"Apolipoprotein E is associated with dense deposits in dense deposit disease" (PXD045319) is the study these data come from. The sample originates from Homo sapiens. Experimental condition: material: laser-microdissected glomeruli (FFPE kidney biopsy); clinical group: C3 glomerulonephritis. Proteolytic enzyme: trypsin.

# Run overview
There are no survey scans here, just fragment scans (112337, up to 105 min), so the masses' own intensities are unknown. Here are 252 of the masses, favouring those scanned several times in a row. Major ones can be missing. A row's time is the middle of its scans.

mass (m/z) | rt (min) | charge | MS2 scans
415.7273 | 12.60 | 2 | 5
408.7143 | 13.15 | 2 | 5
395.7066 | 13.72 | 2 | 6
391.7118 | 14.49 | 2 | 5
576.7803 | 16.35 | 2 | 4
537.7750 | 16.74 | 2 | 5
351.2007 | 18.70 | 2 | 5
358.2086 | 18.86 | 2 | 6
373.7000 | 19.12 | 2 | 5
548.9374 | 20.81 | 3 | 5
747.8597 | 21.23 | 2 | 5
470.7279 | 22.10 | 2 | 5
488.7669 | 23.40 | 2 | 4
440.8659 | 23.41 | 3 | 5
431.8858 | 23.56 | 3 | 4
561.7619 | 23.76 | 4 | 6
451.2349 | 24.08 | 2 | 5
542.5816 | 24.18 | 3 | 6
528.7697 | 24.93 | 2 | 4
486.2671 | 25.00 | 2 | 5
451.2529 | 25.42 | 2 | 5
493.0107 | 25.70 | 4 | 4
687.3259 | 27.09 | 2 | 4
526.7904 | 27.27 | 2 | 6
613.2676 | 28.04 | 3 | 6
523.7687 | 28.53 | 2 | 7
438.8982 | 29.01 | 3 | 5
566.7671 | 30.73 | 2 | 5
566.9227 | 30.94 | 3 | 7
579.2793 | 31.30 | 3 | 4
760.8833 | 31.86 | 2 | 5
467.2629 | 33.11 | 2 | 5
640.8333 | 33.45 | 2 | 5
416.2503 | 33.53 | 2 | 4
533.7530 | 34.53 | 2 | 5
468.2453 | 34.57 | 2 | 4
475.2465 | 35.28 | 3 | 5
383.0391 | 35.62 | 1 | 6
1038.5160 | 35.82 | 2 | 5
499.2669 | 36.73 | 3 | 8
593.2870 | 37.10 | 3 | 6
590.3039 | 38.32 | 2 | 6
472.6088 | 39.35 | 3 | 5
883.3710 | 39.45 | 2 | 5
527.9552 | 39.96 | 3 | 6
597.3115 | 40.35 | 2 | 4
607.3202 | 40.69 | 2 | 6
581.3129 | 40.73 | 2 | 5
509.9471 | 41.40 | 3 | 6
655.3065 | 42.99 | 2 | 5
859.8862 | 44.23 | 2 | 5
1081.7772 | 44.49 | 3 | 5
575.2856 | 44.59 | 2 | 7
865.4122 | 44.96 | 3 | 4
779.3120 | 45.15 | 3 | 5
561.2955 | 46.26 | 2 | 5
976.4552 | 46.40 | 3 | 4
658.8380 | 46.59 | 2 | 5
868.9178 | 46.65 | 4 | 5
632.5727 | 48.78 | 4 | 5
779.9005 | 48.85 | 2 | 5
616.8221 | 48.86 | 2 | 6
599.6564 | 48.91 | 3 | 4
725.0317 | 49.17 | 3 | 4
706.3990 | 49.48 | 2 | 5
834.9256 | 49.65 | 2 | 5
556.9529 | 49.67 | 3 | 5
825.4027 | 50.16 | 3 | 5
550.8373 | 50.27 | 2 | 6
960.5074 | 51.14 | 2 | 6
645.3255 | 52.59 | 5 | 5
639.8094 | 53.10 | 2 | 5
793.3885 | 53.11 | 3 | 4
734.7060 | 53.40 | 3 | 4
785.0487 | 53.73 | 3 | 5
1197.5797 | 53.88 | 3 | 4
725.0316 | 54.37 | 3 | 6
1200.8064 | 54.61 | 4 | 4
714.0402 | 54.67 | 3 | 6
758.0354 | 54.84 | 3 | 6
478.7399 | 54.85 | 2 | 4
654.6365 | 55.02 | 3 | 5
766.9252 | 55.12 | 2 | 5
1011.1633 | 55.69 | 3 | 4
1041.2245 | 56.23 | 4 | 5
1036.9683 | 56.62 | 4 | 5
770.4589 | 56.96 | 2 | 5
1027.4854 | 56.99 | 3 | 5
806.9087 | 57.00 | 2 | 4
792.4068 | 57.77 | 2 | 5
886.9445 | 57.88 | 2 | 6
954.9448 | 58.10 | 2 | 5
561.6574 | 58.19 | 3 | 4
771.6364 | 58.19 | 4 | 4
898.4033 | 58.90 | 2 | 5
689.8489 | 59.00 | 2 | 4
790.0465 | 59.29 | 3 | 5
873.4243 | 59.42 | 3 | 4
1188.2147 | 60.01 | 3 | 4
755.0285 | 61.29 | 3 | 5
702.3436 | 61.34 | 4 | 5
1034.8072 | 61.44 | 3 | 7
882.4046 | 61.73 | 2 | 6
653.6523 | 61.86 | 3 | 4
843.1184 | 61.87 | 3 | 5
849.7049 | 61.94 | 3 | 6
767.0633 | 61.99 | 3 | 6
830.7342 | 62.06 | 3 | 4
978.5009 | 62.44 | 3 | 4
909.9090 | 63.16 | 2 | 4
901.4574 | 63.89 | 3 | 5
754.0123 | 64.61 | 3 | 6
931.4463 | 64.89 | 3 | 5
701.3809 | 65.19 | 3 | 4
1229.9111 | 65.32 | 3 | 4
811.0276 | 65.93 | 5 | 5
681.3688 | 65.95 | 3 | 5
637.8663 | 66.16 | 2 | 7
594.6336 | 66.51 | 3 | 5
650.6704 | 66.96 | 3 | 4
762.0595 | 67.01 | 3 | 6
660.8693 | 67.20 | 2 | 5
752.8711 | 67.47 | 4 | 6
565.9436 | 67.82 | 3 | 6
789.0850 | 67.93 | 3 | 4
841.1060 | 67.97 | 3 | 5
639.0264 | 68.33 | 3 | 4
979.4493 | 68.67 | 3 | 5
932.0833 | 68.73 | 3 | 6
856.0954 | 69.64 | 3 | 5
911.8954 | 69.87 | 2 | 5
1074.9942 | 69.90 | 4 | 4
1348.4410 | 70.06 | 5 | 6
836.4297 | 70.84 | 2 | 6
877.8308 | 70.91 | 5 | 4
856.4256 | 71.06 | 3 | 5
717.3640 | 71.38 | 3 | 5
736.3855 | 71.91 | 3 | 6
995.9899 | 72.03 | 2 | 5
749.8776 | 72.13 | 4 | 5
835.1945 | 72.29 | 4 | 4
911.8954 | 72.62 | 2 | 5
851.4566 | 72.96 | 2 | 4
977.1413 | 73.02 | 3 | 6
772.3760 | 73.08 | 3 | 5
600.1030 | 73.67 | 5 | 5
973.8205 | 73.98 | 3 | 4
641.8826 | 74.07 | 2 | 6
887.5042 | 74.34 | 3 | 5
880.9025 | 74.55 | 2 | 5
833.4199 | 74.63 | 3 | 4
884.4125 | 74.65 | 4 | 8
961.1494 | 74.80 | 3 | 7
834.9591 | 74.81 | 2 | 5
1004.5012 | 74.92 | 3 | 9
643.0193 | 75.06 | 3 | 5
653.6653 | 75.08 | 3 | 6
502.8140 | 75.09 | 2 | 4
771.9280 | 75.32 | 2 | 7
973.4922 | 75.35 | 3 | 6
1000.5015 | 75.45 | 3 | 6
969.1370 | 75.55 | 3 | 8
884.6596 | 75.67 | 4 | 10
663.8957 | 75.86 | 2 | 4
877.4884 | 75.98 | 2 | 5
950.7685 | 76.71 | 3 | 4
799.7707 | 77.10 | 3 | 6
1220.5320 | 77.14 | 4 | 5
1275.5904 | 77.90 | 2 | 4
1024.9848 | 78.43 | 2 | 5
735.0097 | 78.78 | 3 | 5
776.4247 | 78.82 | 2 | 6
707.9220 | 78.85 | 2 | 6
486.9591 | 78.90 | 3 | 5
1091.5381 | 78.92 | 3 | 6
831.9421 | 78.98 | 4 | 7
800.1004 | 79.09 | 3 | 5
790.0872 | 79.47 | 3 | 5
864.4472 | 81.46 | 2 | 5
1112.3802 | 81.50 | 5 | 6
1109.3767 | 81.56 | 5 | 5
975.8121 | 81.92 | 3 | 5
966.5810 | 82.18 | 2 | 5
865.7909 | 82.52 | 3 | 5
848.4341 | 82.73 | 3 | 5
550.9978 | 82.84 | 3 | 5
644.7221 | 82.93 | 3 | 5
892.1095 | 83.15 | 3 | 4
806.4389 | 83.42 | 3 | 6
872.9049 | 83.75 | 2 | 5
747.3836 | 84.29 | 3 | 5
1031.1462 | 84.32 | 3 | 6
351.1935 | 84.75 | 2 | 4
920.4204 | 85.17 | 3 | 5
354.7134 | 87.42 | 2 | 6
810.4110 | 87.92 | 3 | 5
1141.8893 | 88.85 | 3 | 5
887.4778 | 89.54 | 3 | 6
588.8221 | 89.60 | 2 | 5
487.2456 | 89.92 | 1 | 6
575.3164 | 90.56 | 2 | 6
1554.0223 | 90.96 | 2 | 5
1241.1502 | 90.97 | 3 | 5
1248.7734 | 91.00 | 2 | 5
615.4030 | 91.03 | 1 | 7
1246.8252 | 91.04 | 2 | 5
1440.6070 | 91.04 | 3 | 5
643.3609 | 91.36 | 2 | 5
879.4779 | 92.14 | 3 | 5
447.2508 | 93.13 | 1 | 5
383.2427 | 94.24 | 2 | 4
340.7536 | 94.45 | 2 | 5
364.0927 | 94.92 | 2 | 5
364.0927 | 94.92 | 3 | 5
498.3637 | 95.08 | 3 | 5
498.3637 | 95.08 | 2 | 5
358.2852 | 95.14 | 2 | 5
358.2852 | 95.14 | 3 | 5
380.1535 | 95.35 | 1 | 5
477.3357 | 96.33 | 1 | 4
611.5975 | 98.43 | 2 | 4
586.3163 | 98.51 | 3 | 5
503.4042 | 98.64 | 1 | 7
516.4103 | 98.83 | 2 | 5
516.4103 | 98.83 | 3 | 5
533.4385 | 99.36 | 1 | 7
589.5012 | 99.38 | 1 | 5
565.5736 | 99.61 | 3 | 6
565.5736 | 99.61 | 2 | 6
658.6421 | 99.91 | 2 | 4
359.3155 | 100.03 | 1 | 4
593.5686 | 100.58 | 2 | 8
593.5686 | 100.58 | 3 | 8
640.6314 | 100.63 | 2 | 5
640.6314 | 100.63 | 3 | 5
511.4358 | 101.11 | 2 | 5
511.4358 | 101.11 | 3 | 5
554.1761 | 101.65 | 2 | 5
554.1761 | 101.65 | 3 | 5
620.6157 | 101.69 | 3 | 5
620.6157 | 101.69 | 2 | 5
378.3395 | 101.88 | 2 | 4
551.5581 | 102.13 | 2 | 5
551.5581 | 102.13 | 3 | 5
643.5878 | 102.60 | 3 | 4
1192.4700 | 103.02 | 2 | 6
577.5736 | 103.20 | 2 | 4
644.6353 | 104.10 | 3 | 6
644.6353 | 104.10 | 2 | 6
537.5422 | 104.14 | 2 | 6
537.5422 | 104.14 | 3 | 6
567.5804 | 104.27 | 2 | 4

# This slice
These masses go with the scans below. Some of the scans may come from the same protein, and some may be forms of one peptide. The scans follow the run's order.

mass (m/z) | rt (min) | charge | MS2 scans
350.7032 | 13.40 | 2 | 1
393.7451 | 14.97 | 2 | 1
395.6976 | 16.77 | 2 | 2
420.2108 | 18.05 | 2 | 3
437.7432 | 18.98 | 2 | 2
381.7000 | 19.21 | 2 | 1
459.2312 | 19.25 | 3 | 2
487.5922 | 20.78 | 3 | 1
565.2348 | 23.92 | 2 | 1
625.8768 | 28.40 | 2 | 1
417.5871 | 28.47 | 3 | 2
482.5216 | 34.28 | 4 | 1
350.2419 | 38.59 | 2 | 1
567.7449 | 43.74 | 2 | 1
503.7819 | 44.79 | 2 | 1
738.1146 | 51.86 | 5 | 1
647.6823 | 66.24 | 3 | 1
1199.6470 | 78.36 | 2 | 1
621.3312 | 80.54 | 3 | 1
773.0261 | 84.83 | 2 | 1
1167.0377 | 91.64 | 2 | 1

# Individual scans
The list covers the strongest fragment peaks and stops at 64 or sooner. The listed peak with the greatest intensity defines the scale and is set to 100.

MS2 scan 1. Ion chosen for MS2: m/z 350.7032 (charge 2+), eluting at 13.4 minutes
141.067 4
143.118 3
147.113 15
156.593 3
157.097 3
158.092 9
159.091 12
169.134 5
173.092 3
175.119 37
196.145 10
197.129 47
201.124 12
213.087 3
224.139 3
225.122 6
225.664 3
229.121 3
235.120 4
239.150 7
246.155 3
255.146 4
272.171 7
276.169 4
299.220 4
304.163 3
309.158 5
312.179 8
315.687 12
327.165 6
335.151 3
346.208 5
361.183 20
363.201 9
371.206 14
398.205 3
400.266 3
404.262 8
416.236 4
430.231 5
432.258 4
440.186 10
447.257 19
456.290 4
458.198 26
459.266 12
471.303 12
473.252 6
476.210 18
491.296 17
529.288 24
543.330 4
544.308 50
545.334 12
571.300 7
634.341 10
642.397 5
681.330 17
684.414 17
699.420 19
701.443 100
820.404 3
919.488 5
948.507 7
Best candidate: GVPTQAK [highly likely, 95%]
Identified fragments: 544.308 y5, 447.257 y4, 147.113 y1, 201.124 y2-NH3, 430.231 y4-NH3, 346.208 y3, 157.097 b2

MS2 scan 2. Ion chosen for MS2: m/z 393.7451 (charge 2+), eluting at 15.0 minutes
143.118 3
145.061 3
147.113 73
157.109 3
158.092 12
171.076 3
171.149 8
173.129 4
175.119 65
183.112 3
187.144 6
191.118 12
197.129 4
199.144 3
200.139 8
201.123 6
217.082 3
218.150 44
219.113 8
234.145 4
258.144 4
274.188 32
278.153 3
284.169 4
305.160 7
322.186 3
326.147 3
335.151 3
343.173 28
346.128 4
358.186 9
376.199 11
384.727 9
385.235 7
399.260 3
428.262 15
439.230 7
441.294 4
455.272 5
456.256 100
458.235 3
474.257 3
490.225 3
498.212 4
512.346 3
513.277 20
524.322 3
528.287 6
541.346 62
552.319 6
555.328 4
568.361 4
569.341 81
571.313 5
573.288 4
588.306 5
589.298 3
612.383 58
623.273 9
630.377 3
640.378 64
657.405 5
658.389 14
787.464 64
Best candidate: RGEIIAK [almost certain, 99%]
Identified fragments: 456.256 b4, 569.341 b5, 147.113 y1, 640.378 b6, 541.346 a5, 612.383 a6, 218.150 y2, 343.173 b3, 428.262 a4, 200.139 y2-H2O, 385.235 precursor-NH3²⁺, 439.230 b4-NH3, 552.319 b5-NH3, 201.123 y2-NH3, 326.147 b3-NH3, 630.377 y6

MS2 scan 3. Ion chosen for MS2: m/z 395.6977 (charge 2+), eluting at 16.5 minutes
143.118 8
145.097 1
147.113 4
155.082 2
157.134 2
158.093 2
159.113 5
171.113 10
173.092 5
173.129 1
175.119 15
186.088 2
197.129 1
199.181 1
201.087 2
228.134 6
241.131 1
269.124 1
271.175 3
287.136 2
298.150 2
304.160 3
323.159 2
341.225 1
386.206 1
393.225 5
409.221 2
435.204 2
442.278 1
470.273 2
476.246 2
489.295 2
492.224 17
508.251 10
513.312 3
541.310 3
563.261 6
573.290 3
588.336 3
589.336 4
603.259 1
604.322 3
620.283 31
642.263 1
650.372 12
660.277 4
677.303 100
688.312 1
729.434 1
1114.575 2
Best candidate: LGGAGMER [almost certain, 99%]
Identified fragments: 677.303 y7, 620.283 y6, 492.224 y4, 175.119 y1, 171.113 b2, 143.118 a2, 563.261 y5, 228.134 b3, 660.277 y7-NH3, 304.160 y2, 158.093 y1-NH3, 435.204 y3, 186.088 internal GGA, 287.136 y2-NH3, 603.259 y6-NH3
Apparently also in the isolation window: ALREAHDAFR (3+, m/z 395.88): 393.225 y3, 470.273 b4, 508.251 y4, 541.310 b5, 1114.575 y9

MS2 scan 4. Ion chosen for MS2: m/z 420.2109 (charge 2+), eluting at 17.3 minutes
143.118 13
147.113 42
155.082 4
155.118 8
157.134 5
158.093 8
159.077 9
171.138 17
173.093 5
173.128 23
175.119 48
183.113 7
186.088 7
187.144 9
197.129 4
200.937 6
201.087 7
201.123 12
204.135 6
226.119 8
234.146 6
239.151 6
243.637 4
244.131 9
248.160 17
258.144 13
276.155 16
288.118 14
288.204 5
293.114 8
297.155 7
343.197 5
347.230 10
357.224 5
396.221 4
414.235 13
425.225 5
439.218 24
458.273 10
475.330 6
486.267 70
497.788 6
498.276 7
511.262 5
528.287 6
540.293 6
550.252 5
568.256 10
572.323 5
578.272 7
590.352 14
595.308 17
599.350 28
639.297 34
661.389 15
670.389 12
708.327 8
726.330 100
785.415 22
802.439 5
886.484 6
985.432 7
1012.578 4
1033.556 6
Best candidate: LSAEYEK [almost certain, 99%]
Identified fragments: 726.330 y6, 147.113 y1, 639.297 y5, 439.218 y3, 173.128 a2, 276.155 y2, 288.118 internal SAE, 258.144 y2-H2O, 201.123 b2, 568.256 y4, 183.113 b2-H2O, 550.252 y4-H2O
Apparently also in the isolation window: VRTELADKVTK (3+, m/z 420.58): 248.160 y2, 347.230 y3, 357.224 b3, 486.267 b4, 590.352 y5, 599.350 b5, 661.389 y6, 670.389 b6, 785.415 b7, 1012.578 b9

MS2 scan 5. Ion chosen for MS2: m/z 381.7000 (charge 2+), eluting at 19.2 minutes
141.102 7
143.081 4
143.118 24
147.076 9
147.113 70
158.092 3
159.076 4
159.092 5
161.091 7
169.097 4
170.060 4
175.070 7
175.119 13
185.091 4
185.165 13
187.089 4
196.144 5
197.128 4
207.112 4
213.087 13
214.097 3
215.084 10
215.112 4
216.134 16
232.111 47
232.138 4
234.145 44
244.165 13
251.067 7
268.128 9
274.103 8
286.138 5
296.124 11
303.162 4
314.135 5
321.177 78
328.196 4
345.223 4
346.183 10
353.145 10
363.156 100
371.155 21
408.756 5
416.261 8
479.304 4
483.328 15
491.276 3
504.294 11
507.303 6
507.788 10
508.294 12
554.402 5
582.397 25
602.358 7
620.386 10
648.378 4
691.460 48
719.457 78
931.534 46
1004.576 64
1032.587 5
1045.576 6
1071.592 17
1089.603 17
Best candidate: C[Carbamidomethyl]VSALGR [highly likely, 90%]
Identified fragments: 232.111 a2, 175.119 y1, 416.261 y4, 602.358 y6, 345.223 y3, 328.196 y3-NH3, 215.112 y2-NH3, 232.138 y2, 158.092 y1-NH3

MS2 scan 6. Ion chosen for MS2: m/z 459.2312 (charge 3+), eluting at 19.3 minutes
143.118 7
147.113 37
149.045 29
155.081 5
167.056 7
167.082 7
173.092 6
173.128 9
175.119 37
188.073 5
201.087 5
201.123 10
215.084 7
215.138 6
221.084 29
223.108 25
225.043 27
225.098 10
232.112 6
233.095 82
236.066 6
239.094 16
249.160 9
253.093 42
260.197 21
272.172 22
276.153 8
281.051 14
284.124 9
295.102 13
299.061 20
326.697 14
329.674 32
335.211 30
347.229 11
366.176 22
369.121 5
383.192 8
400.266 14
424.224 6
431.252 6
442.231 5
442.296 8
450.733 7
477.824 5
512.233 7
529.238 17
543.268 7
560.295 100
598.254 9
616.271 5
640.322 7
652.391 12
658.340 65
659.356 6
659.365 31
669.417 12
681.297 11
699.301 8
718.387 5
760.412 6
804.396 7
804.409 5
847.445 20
Best candidate: DHLYSTVC[Carbamidomethyl]KPR [almost certain, 99%]
Identified fragments: 560.295 y4, 253.093 b2, 175.119 y1, 659.365 y5, 366.176 b3, 272.172 y2, 847.445 y7, 529.238 b4, 400.266 y3, 225.098 a2, 543.268 y4-NH3, 424.224 y7²⁺, 760.412 y6, 616.271 b5

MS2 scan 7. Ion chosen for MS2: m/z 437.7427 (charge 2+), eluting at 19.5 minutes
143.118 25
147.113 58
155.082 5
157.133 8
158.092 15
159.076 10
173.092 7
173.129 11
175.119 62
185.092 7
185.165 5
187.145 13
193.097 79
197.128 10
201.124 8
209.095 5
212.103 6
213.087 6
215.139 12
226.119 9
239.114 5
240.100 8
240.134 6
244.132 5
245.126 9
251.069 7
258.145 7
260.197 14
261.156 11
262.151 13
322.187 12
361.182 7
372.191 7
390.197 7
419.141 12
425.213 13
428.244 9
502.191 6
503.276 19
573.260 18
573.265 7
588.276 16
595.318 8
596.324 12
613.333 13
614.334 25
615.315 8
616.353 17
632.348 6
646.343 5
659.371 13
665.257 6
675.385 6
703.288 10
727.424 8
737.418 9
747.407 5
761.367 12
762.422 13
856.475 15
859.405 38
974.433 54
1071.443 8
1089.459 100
Best candidate: FLE[Dehydrated]ERAK [less likely, 20%]; FLEE[Dehydrated]RAK [less likely, 15%]
Identified fragments (top candidate): 147.113 y1, 614.334 y5, 596.324 y5-H2O, 261.156 b2, 201.124 y2-NH3, 727.424 y6, 372.191 b3

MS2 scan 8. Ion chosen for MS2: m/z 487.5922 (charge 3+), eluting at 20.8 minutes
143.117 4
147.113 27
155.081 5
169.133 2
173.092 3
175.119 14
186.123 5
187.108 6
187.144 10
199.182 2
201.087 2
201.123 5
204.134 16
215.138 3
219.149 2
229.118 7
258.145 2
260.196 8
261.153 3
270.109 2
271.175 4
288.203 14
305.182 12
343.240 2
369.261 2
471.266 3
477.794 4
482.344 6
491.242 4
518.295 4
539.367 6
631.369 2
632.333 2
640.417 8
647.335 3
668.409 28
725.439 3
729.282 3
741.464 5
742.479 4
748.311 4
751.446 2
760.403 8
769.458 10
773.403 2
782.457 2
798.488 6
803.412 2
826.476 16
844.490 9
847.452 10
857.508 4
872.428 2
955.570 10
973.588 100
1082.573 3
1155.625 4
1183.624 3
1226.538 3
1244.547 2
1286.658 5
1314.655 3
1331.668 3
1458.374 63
Best candidate: EASSTQDTGKLPVK [about even, 60%]
Identified fragments: 147.113 y1, 1286.658 a13, 742.479 y7, 857.508 y8, 1314.655 b13, 173.092 a2, 201.087 b2, 270.109 b3-H2O
Apparently also in the isolation window: RVLLGETGK (2+, m/z 486.80): 204.134 y2, 305.182 y3, 369.261 b3, 482.344 b4, 539.367 b5, 668.409 b6, 769.458 b7, 826.476 b8

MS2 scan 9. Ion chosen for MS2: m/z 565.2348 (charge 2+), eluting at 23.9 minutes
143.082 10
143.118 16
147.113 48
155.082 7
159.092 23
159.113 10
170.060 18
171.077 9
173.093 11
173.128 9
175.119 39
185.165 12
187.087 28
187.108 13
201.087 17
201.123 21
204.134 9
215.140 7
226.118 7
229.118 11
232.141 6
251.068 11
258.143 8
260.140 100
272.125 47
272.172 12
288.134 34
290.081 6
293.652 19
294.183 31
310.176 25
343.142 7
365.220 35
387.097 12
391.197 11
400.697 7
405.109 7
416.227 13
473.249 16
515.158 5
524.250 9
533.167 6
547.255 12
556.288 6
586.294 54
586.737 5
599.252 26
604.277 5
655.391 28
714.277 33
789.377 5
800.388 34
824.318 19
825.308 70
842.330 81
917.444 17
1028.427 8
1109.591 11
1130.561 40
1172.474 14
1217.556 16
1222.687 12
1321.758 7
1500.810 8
Best candidate: TWQDC[Carbamidomethyl]EYK [almost certain, 99%]
Identified fragments: 260.140 a2, 842.330 y6, 825.308 y6-NH3, 147.113 y1, 288.134 b2, 714.277 y5, 599.252 y4, 310.176 y2, 159.092 imm. W, 824.318 y6-H2O, 387.097 internal DC[Carbamidomethyl]E-H2O, 405.109 internal DC[Carbamidomethyl]E, 533.167 internal QDC[Carbamidomethyl]E

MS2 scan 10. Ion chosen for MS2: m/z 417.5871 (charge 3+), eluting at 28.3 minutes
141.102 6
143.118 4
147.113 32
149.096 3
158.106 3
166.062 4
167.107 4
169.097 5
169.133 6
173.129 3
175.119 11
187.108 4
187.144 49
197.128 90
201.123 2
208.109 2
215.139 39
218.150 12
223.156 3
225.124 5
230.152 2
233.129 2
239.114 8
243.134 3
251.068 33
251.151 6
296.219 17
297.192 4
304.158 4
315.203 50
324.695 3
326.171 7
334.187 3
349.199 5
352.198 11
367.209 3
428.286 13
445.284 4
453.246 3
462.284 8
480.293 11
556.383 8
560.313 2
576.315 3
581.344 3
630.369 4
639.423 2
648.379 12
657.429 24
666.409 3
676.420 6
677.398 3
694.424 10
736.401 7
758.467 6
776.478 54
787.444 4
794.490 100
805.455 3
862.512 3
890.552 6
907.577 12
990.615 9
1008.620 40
Best candidate: EITIHTKLPAK [almost certain, 99%]
Identified fragments: 794.490 y7, 776.478 y7-H2O, 315.203 y3, 1008.620 y9, 215.139 a2, 147.113 y1, 657.429 y6, 428.286 y4, 907.577 y8, 218.150 y2, 480.293 internal IHTK, 352.198 internal TIH, 990.615 y9-H2O, 239.114 internal HT, 556.383 y5, 326.171 b3-H2O, 251.151 internal IH, 890.552 y8-NH3, 141.102 internal PA-CO, 225.124 b2-H2O, 169.097 internal PA, 349.199 internal HTK-H2O, 445.284 y8-H2O²⁺, 297.192 y3-H2O, 367.209 internal HTK, 576.315 b5-H2O, 334.187 internal TIH-H2O, 223.156 internal IH-CO, 158.106 y3²⁺, 453.246 internal TIHT, 805.455 b7-H2O, 243.134 b2, 201.123 y2-NH3, 230.152 internal TK, 639.423 y6-H2O

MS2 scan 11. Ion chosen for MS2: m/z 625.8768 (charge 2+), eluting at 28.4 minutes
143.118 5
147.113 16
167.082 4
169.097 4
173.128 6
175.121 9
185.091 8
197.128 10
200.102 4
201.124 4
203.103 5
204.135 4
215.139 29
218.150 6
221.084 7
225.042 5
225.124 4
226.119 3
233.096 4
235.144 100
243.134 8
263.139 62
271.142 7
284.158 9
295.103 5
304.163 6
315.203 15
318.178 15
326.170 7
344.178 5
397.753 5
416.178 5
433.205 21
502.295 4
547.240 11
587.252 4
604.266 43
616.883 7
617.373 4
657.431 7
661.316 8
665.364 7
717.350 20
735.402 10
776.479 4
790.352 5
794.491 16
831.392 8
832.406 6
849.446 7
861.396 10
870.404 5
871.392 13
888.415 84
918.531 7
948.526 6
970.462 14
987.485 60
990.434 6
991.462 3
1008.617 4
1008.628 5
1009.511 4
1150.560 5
Same neutral mass as scan 10, in a different charge state and at about the same time. Shared peaks include that scan's b2, y1, y2, y3, y6, y7 and y9.
Best candidate: EITIHTKLPAK [almost certain, 99%]
Identified fragments: 215.139 a2, 147.113 y1, 794.491 y7, 315.203 y3, 243.134 b2, 918.531 b8-H2O, 657.431 y6, 326.170 b3-H2O, 218.150 y2, 344.178 b3, 397.753 y7²⁺, 776.479 y7-H2O, 1008.617 y9, 225.124 b2-H2O, 201.124 y2-NH3

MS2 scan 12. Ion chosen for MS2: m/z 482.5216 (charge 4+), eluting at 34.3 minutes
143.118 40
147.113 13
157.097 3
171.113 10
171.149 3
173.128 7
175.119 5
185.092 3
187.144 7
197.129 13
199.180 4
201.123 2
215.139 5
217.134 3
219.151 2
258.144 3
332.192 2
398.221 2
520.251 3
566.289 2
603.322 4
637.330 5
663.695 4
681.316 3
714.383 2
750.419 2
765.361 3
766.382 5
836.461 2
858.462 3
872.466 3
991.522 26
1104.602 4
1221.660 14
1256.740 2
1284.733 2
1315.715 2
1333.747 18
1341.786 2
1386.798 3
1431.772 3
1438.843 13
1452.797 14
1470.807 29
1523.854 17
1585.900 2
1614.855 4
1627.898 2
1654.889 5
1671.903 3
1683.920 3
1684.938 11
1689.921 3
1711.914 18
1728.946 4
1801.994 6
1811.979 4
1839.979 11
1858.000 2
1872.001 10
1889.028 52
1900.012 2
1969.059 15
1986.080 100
Relative to scan 10, the neutral mass is about 676.32 Da heavier. Shifted by that mass: that scan's y3 to 991.522 (y8 here), y4 to 1104.602 (y9 here), y6 to 1333.747 (y11 here), y7 to 1470.807 (y12 here), y9 to 1684.938 (y14 here).
Best candidate: EITIHTKLPAK[Methyl]DVYER [highly likely, 85%]
Identified fragments: 1470.807 y12, 991.522 y8, 1333.747 y11, 1452.797 y12-H2O, 1684.938 y14, 175.119 y1, 215.139 a2, 1104.602 y9, 681.316 y5, 566.289 y4

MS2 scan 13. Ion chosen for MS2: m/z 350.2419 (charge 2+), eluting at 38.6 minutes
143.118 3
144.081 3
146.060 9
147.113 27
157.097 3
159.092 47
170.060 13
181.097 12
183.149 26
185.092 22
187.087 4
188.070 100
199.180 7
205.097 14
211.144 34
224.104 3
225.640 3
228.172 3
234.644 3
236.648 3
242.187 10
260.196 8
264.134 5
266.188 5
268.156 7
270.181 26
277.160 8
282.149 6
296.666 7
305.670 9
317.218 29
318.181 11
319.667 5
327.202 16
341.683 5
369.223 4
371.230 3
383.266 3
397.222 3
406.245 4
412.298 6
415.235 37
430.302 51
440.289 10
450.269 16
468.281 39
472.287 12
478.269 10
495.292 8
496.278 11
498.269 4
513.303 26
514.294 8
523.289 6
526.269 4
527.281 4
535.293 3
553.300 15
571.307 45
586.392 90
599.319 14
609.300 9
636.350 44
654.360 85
Best candidate: IGVLIGK [more likely than not, 70%]; IGVLGIK [less likely, 5%]
Identified fragments (top candidate): 586.392 y6, 430.302 y4, 317.218 y3, 147.113 y1, 270.181 b3, 242.187 a3, 143.118 a2, 383.266 b4

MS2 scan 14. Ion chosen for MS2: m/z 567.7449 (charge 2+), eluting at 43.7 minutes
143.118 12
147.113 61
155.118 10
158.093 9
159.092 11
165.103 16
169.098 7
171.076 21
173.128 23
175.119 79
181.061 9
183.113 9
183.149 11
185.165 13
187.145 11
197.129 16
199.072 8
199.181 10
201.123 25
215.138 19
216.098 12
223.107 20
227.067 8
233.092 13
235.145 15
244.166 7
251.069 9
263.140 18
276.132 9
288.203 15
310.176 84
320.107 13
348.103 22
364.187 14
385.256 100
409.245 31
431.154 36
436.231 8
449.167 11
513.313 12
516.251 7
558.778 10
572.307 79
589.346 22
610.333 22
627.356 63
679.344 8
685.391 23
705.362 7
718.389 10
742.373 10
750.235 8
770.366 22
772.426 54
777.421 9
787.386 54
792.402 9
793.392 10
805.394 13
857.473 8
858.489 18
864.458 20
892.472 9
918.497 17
Best candidate: C[Pyro-carbamidomethyl]GFC[Carbamidomethyl]NQPIR [more likely than not, 70%]
Identified fragments: 385.256 y3, 175.119 y1, 627.356 y5, 787.386 y6, 770.366 y6-NH3, 348.103 b3, 610.333 y5-NH3, 288.203 y2, 320.107 a3, 513.313 y4, 158.093 y1-NH3, 750.235 b6

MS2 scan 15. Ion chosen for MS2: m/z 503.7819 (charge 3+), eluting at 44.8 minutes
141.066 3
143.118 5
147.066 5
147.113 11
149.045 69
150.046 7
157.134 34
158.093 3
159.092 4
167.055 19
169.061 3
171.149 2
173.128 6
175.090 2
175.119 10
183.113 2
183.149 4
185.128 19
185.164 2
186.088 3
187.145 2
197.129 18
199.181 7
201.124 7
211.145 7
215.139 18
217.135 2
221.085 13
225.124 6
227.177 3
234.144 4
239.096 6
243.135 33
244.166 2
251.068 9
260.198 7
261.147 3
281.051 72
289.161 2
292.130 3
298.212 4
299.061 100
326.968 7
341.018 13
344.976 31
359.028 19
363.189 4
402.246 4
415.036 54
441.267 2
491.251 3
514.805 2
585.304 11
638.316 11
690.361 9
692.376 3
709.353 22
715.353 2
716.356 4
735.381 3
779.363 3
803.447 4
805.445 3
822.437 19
Best candidate: none found
A peptide near this m/z would explain some peaks: ALLAFQESK (2+, m/z 503.78): 147.113 y1, 185.128 b2, 234.144 y2, 298.212 b3, 363.189 y3, 638.316 y5, 709.353 y6, 822.437 y7

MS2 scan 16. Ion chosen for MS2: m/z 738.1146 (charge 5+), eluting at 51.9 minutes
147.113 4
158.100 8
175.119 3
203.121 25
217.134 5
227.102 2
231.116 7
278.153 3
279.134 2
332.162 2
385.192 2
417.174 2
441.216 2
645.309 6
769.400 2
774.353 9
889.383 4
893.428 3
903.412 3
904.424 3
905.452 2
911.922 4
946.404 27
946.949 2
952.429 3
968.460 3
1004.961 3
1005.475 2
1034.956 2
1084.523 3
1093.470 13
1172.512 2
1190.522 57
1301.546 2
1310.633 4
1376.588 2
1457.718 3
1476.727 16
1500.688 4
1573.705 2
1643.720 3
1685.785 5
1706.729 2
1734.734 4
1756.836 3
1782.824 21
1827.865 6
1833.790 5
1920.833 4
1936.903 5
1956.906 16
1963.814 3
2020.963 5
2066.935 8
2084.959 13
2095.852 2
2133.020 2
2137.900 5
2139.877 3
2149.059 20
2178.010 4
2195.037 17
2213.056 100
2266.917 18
Best candidate: MVTALGTHWHPEHFC[Carbamidomethyl]C[Carbamidomethyl]VSC[Carbamidomethyl]GEPFGDEGFHER [highly likely, 90%]
Identified fragments: 1190.522 y10, 946.404 y8, 203.121 a2, 1093.470 y9, 774.353 y6, 231.116 b2, 645.309 y5, 889.383 y7, 175.119 y1, 1376.588 y12, 417.174 internal PFGD, 1172.512 y10-H2O, 332.162 b3, 441.216 y3, 1301.546 y11-H2O, 385.192 b4-H2O

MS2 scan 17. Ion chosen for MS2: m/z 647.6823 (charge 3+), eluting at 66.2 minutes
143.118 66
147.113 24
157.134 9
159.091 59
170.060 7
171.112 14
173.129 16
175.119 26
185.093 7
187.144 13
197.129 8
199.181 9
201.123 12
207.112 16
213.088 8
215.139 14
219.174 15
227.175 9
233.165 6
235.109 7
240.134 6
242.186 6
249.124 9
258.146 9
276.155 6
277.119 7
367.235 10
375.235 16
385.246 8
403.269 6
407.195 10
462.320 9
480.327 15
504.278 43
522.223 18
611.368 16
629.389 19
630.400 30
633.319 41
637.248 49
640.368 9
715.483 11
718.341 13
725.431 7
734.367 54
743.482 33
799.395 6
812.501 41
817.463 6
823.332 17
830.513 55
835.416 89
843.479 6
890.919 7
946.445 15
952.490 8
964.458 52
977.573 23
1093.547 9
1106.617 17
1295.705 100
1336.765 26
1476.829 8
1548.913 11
Best candidate: unidentified

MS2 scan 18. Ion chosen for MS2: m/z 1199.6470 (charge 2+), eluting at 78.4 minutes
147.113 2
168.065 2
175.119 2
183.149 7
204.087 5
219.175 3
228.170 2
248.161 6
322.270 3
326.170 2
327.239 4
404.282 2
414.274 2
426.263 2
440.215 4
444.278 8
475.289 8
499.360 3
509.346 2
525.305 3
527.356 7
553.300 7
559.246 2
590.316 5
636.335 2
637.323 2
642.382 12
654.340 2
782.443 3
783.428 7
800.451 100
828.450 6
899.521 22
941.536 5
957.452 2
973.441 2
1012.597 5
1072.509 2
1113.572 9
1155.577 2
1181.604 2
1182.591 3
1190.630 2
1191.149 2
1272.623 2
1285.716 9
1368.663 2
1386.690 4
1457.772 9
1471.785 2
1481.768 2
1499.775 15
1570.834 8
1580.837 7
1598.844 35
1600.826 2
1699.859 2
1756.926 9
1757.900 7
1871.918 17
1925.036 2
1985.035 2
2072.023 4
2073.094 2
Best candidate: KVVSLN[Deamidated]GELGDSWIVPLDNLTK [almost certain, 99%]
Identified fragments: 800.451 y7, 1598.844 b15, 899.521 y8, 1871.918 y17, 1499.775 b14, 642.382 b6, 1113.572 b11, 1285.716 y11, 1457.772 y13, 1756.926 y16, 1570.834 y14, 475.289 y4, 527.356 b5, 1580.837 b15-H2O, 783.428 y7-NH3, 553.300 internal PLDNL, 828.450 b8, 248.161 y2, 1012.597 y9, 590.316 y5, 941.536 b9, 440.215 internal PLDN, 327.239 b3, 1386.690 b13, 782.443 y7-H2O, 499.360 a5, 1182.591 b12-H2O, 326.170 internal PLD, 1191.149 precursor-NH3²⁺, 147.113 y1, 1190.630 precursor-H2O²⁺, 509.346 b5-H2O, 1368.663 b13-H2O, 1481.768 b14-H2O, 1985.035 y18, 228.170 b2, 414.274 b4, 1471.785 a14

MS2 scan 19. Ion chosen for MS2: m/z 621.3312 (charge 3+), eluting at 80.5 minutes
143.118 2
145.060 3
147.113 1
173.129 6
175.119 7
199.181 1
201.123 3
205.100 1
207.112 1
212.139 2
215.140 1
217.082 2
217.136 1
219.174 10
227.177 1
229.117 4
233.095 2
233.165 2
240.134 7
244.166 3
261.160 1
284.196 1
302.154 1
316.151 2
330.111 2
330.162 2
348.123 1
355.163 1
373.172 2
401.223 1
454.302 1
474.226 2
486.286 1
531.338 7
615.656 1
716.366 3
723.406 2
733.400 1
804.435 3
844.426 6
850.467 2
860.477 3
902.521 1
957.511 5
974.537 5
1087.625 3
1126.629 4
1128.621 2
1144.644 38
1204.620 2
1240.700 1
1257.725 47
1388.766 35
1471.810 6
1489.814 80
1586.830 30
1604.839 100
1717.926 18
Best candidate: GSLDTMLGLLQSDLSRR [almost certain, 99%]
Identified fragments: 1604.839 y14, 1489.814 y13, 1257.725 y11, 1144.644 y10, 1388.766 y12, 1586.830 y14-H2O, 1717.926 y15, 240.134 b3-H2O, 531.338 y4, 175.119 y1, 173.129 internal SL-CO, 1471.810 y13-H2O, 957.511 y8-NH3, 974.537 y8, 229.117 internal LD, 1126.629 y10-H2O, 201.123 internal SL, 145.060 b2, 716.366 y6-NH3, 1087.625 y9, 217.082 internal DT, 330.111 internal DTM-H2O, 233.095 internal TM, 373.172 b4, 316.151 internal SLD, 850.467 y15-H2O²⁺, 1240.700 y11-NH3, 348.123 internal DTM, 199.181 internal LL-CO, 615.656 precursor-NH3³⁺, 733.400 y6, 284.196 internal LGL, 401.223 y3-NH3, 302.154 internal MLG, 355.163 b4-H2O, 227.177 internal LL, 205.100 internal TM-CO

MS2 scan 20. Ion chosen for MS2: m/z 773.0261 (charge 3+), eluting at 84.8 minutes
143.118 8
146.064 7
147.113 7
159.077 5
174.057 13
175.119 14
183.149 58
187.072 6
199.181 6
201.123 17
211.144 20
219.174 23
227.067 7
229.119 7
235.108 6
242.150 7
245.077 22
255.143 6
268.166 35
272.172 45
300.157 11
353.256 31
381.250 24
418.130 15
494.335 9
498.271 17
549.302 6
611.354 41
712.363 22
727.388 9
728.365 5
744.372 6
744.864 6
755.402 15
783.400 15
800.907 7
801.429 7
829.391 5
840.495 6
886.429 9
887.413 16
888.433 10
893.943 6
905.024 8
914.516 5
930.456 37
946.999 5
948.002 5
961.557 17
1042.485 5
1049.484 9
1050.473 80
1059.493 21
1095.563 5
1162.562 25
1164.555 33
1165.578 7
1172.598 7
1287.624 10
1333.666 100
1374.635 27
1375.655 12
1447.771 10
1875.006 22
Best candidate: [Acetyl]-MEDLDALLSDLETTTSHMPR [almost certain, 99%]
Identified fragments: 272.172 y2, 930.456 y8, 1374.635 y12, 1059.493 y9, 418.130 b3, 175.119 y1, 174.057 b1, 300.157 internal LDA, 1287.624 y11, 800.907 y14²⁺, 146.064 a1, 744.372 y13²⁺, 893.943 y16²⁺, 255.143 y2-NH3, 829.391 y7, 728.365 y6

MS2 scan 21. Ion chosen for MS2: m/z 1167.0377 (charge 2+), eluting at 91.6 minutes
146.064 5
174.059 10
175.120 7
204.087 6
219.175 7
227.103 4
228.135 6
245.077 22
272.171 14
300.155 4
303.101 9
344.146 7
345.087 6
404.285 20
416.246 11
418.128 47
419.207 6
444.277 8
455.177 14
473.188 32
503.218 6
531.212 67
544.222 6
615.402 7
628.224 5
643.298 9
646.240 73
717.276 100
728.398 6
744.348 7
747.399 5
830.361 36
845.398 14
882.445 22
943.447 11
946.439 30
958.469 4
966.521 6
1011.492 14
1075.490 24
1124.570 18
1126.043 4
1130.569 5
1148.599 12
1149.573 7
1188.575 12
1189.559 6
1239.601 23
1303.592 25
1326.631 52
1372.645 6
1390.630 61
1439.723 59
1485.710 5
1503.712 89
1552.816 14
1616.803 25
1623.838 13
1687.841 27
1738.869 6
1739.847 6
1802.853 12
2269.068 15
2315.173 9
Against scan 20, the neutral mass is about 16.00 Da heavier. The peaks in common include that scan's b1, b3, y1 and y2. Shifted by that mass: scan 20's y7 to 845.398, y8 to 946.439, y9 to 1075.490, y12 to 1390.630.
Best candidate: [Acetyl]-MEDLDALLSDLETTTSHM[Oxidation]PR [almost certain, 99%]
Identified fragments: 717.276 b6, 1503.712 y13, 646.240 b5, 531.212 b4, 1390.630 y12, 1439.723 y13-CH4SO, 1326.631 y12-CH4SO, 418.128 b3, 830.361 b7, 473.188 internal EDLD, 946.439 y8, 1687.841 y15, 1303.592 y11, 1616.803 y14, 1075.490 y9, 1239.601 y11-CH4SO, 882.445 y8-CH4SO, 245.077 internal ED, 1124.570 y10-CH4SO, 845.398 y7, 272.171 y2, 1011.492 y9-CH4SO, 1623.838 y15-CH4SO, 1188.575 y10, 1802.853 y16, 943.447 b8, 174.059 b1, 303.101 b2, 643.298 y5, 175.120 y1, 344.146 internal DLD, 744.348 y6, 1738.869 y16-CH4SO, 419.207 y3, 503.218 a4, 1485.710 y13-H2O, 146.064 a1, 628.224 b5-H2O, 300.155 internal LDA, 958.469 y17²⁺

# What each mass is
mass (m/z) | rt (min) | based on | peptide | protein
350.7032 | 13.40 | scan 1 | GVPTQAK | TGFB1I1
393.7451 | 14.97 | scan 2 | RGEIIAK | HNRNPM
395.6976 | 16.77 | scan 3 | LGGAGMER | HNRNPM
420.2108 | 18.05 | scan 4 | LSAEYEK | AKAP12
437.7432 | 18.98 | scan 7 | FLE[Dehydrated]ERAK (only a guess) | TOM1L2 (or a close relative), if the peptide is right
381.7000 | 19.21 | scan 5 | C[Carbamidomethyl]VSALGR | TGFB1I1
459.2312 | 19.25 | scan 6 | DHLYSTVC[Carbamidomethyl]KPR | TGFB1I1
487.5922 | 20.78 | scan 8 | EASSTQDTGKLPVK (uncertain) | CSK, if the peptide is right
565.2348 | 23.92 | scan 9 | TWQDC[Carbamidomethyl]EYK | KNG1
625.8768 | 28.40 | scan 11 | EITIHTKLPAK | PODXL
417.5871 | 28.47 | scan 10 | EITIHTKLPAK | PODXL
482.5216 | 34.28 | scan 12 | EITIHTKLPAK[Methyl]DVYER | PODXL
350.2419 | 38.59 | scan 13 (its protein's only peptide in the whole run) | IGVLIGK (uncertain) | PIK3CB, if the peptide is right (rests on one peptide)
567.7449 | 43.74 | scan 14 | C[Pyro-carbamidomethyl]GFC[Carbamidomethyl]NQPIR (uncertain) | TGFB1I1, if the peptide is right
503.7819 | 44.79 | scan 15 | unassigned | -
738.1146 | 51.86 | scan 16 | MVTALGTHWHPEHFC[Carbamidomethyl]C[Carbamidomethyl]VSC[Carbamidomethyl]GEPFGDEGFHER | TGFB1I1
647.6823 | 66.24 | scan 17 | unassigned | -
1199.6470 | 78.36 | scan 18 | KVVSLN[Deamidated]GELGDSWIVPLDNLTK | PODXL
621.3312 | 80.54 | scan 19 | GSLDTMLGLLQSDLSRR | TGFB1I1
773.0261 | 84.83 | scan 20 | [Acetyl]-MEDLDALLSDLETTTSHMPR | TGFB1I1
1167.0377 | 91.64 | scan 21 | [Acetyl]-MEDLDALLSDLETTTSHM[Oxidation]PR | TGFB1I1

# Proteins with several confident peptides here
- Scans 1, 5, 6, 16, 19, 20 and 21: 6 peptides of Transforming growth factor beta-1-induced transcript 1 protein (TGFB1I1, O43294). These scans cover residues 1-20, 57-67, 202-225, 298-328 and 416-422 of its 461 residues. Scan 14 may belong here too.
- Scans 2 and 3: 2 peptides of Heterogeneous nuclear ribonucleoprotein M (HNRNPM, P52272). These scans cover residues 382-388 and 411-418 of its 730 residues.
- Scans 10, 11, 12 and 18: 3 peptides of Podocalyxin (PODXL, O00592). These scans cover residues 412-427 and 526-547 of its 558 residues.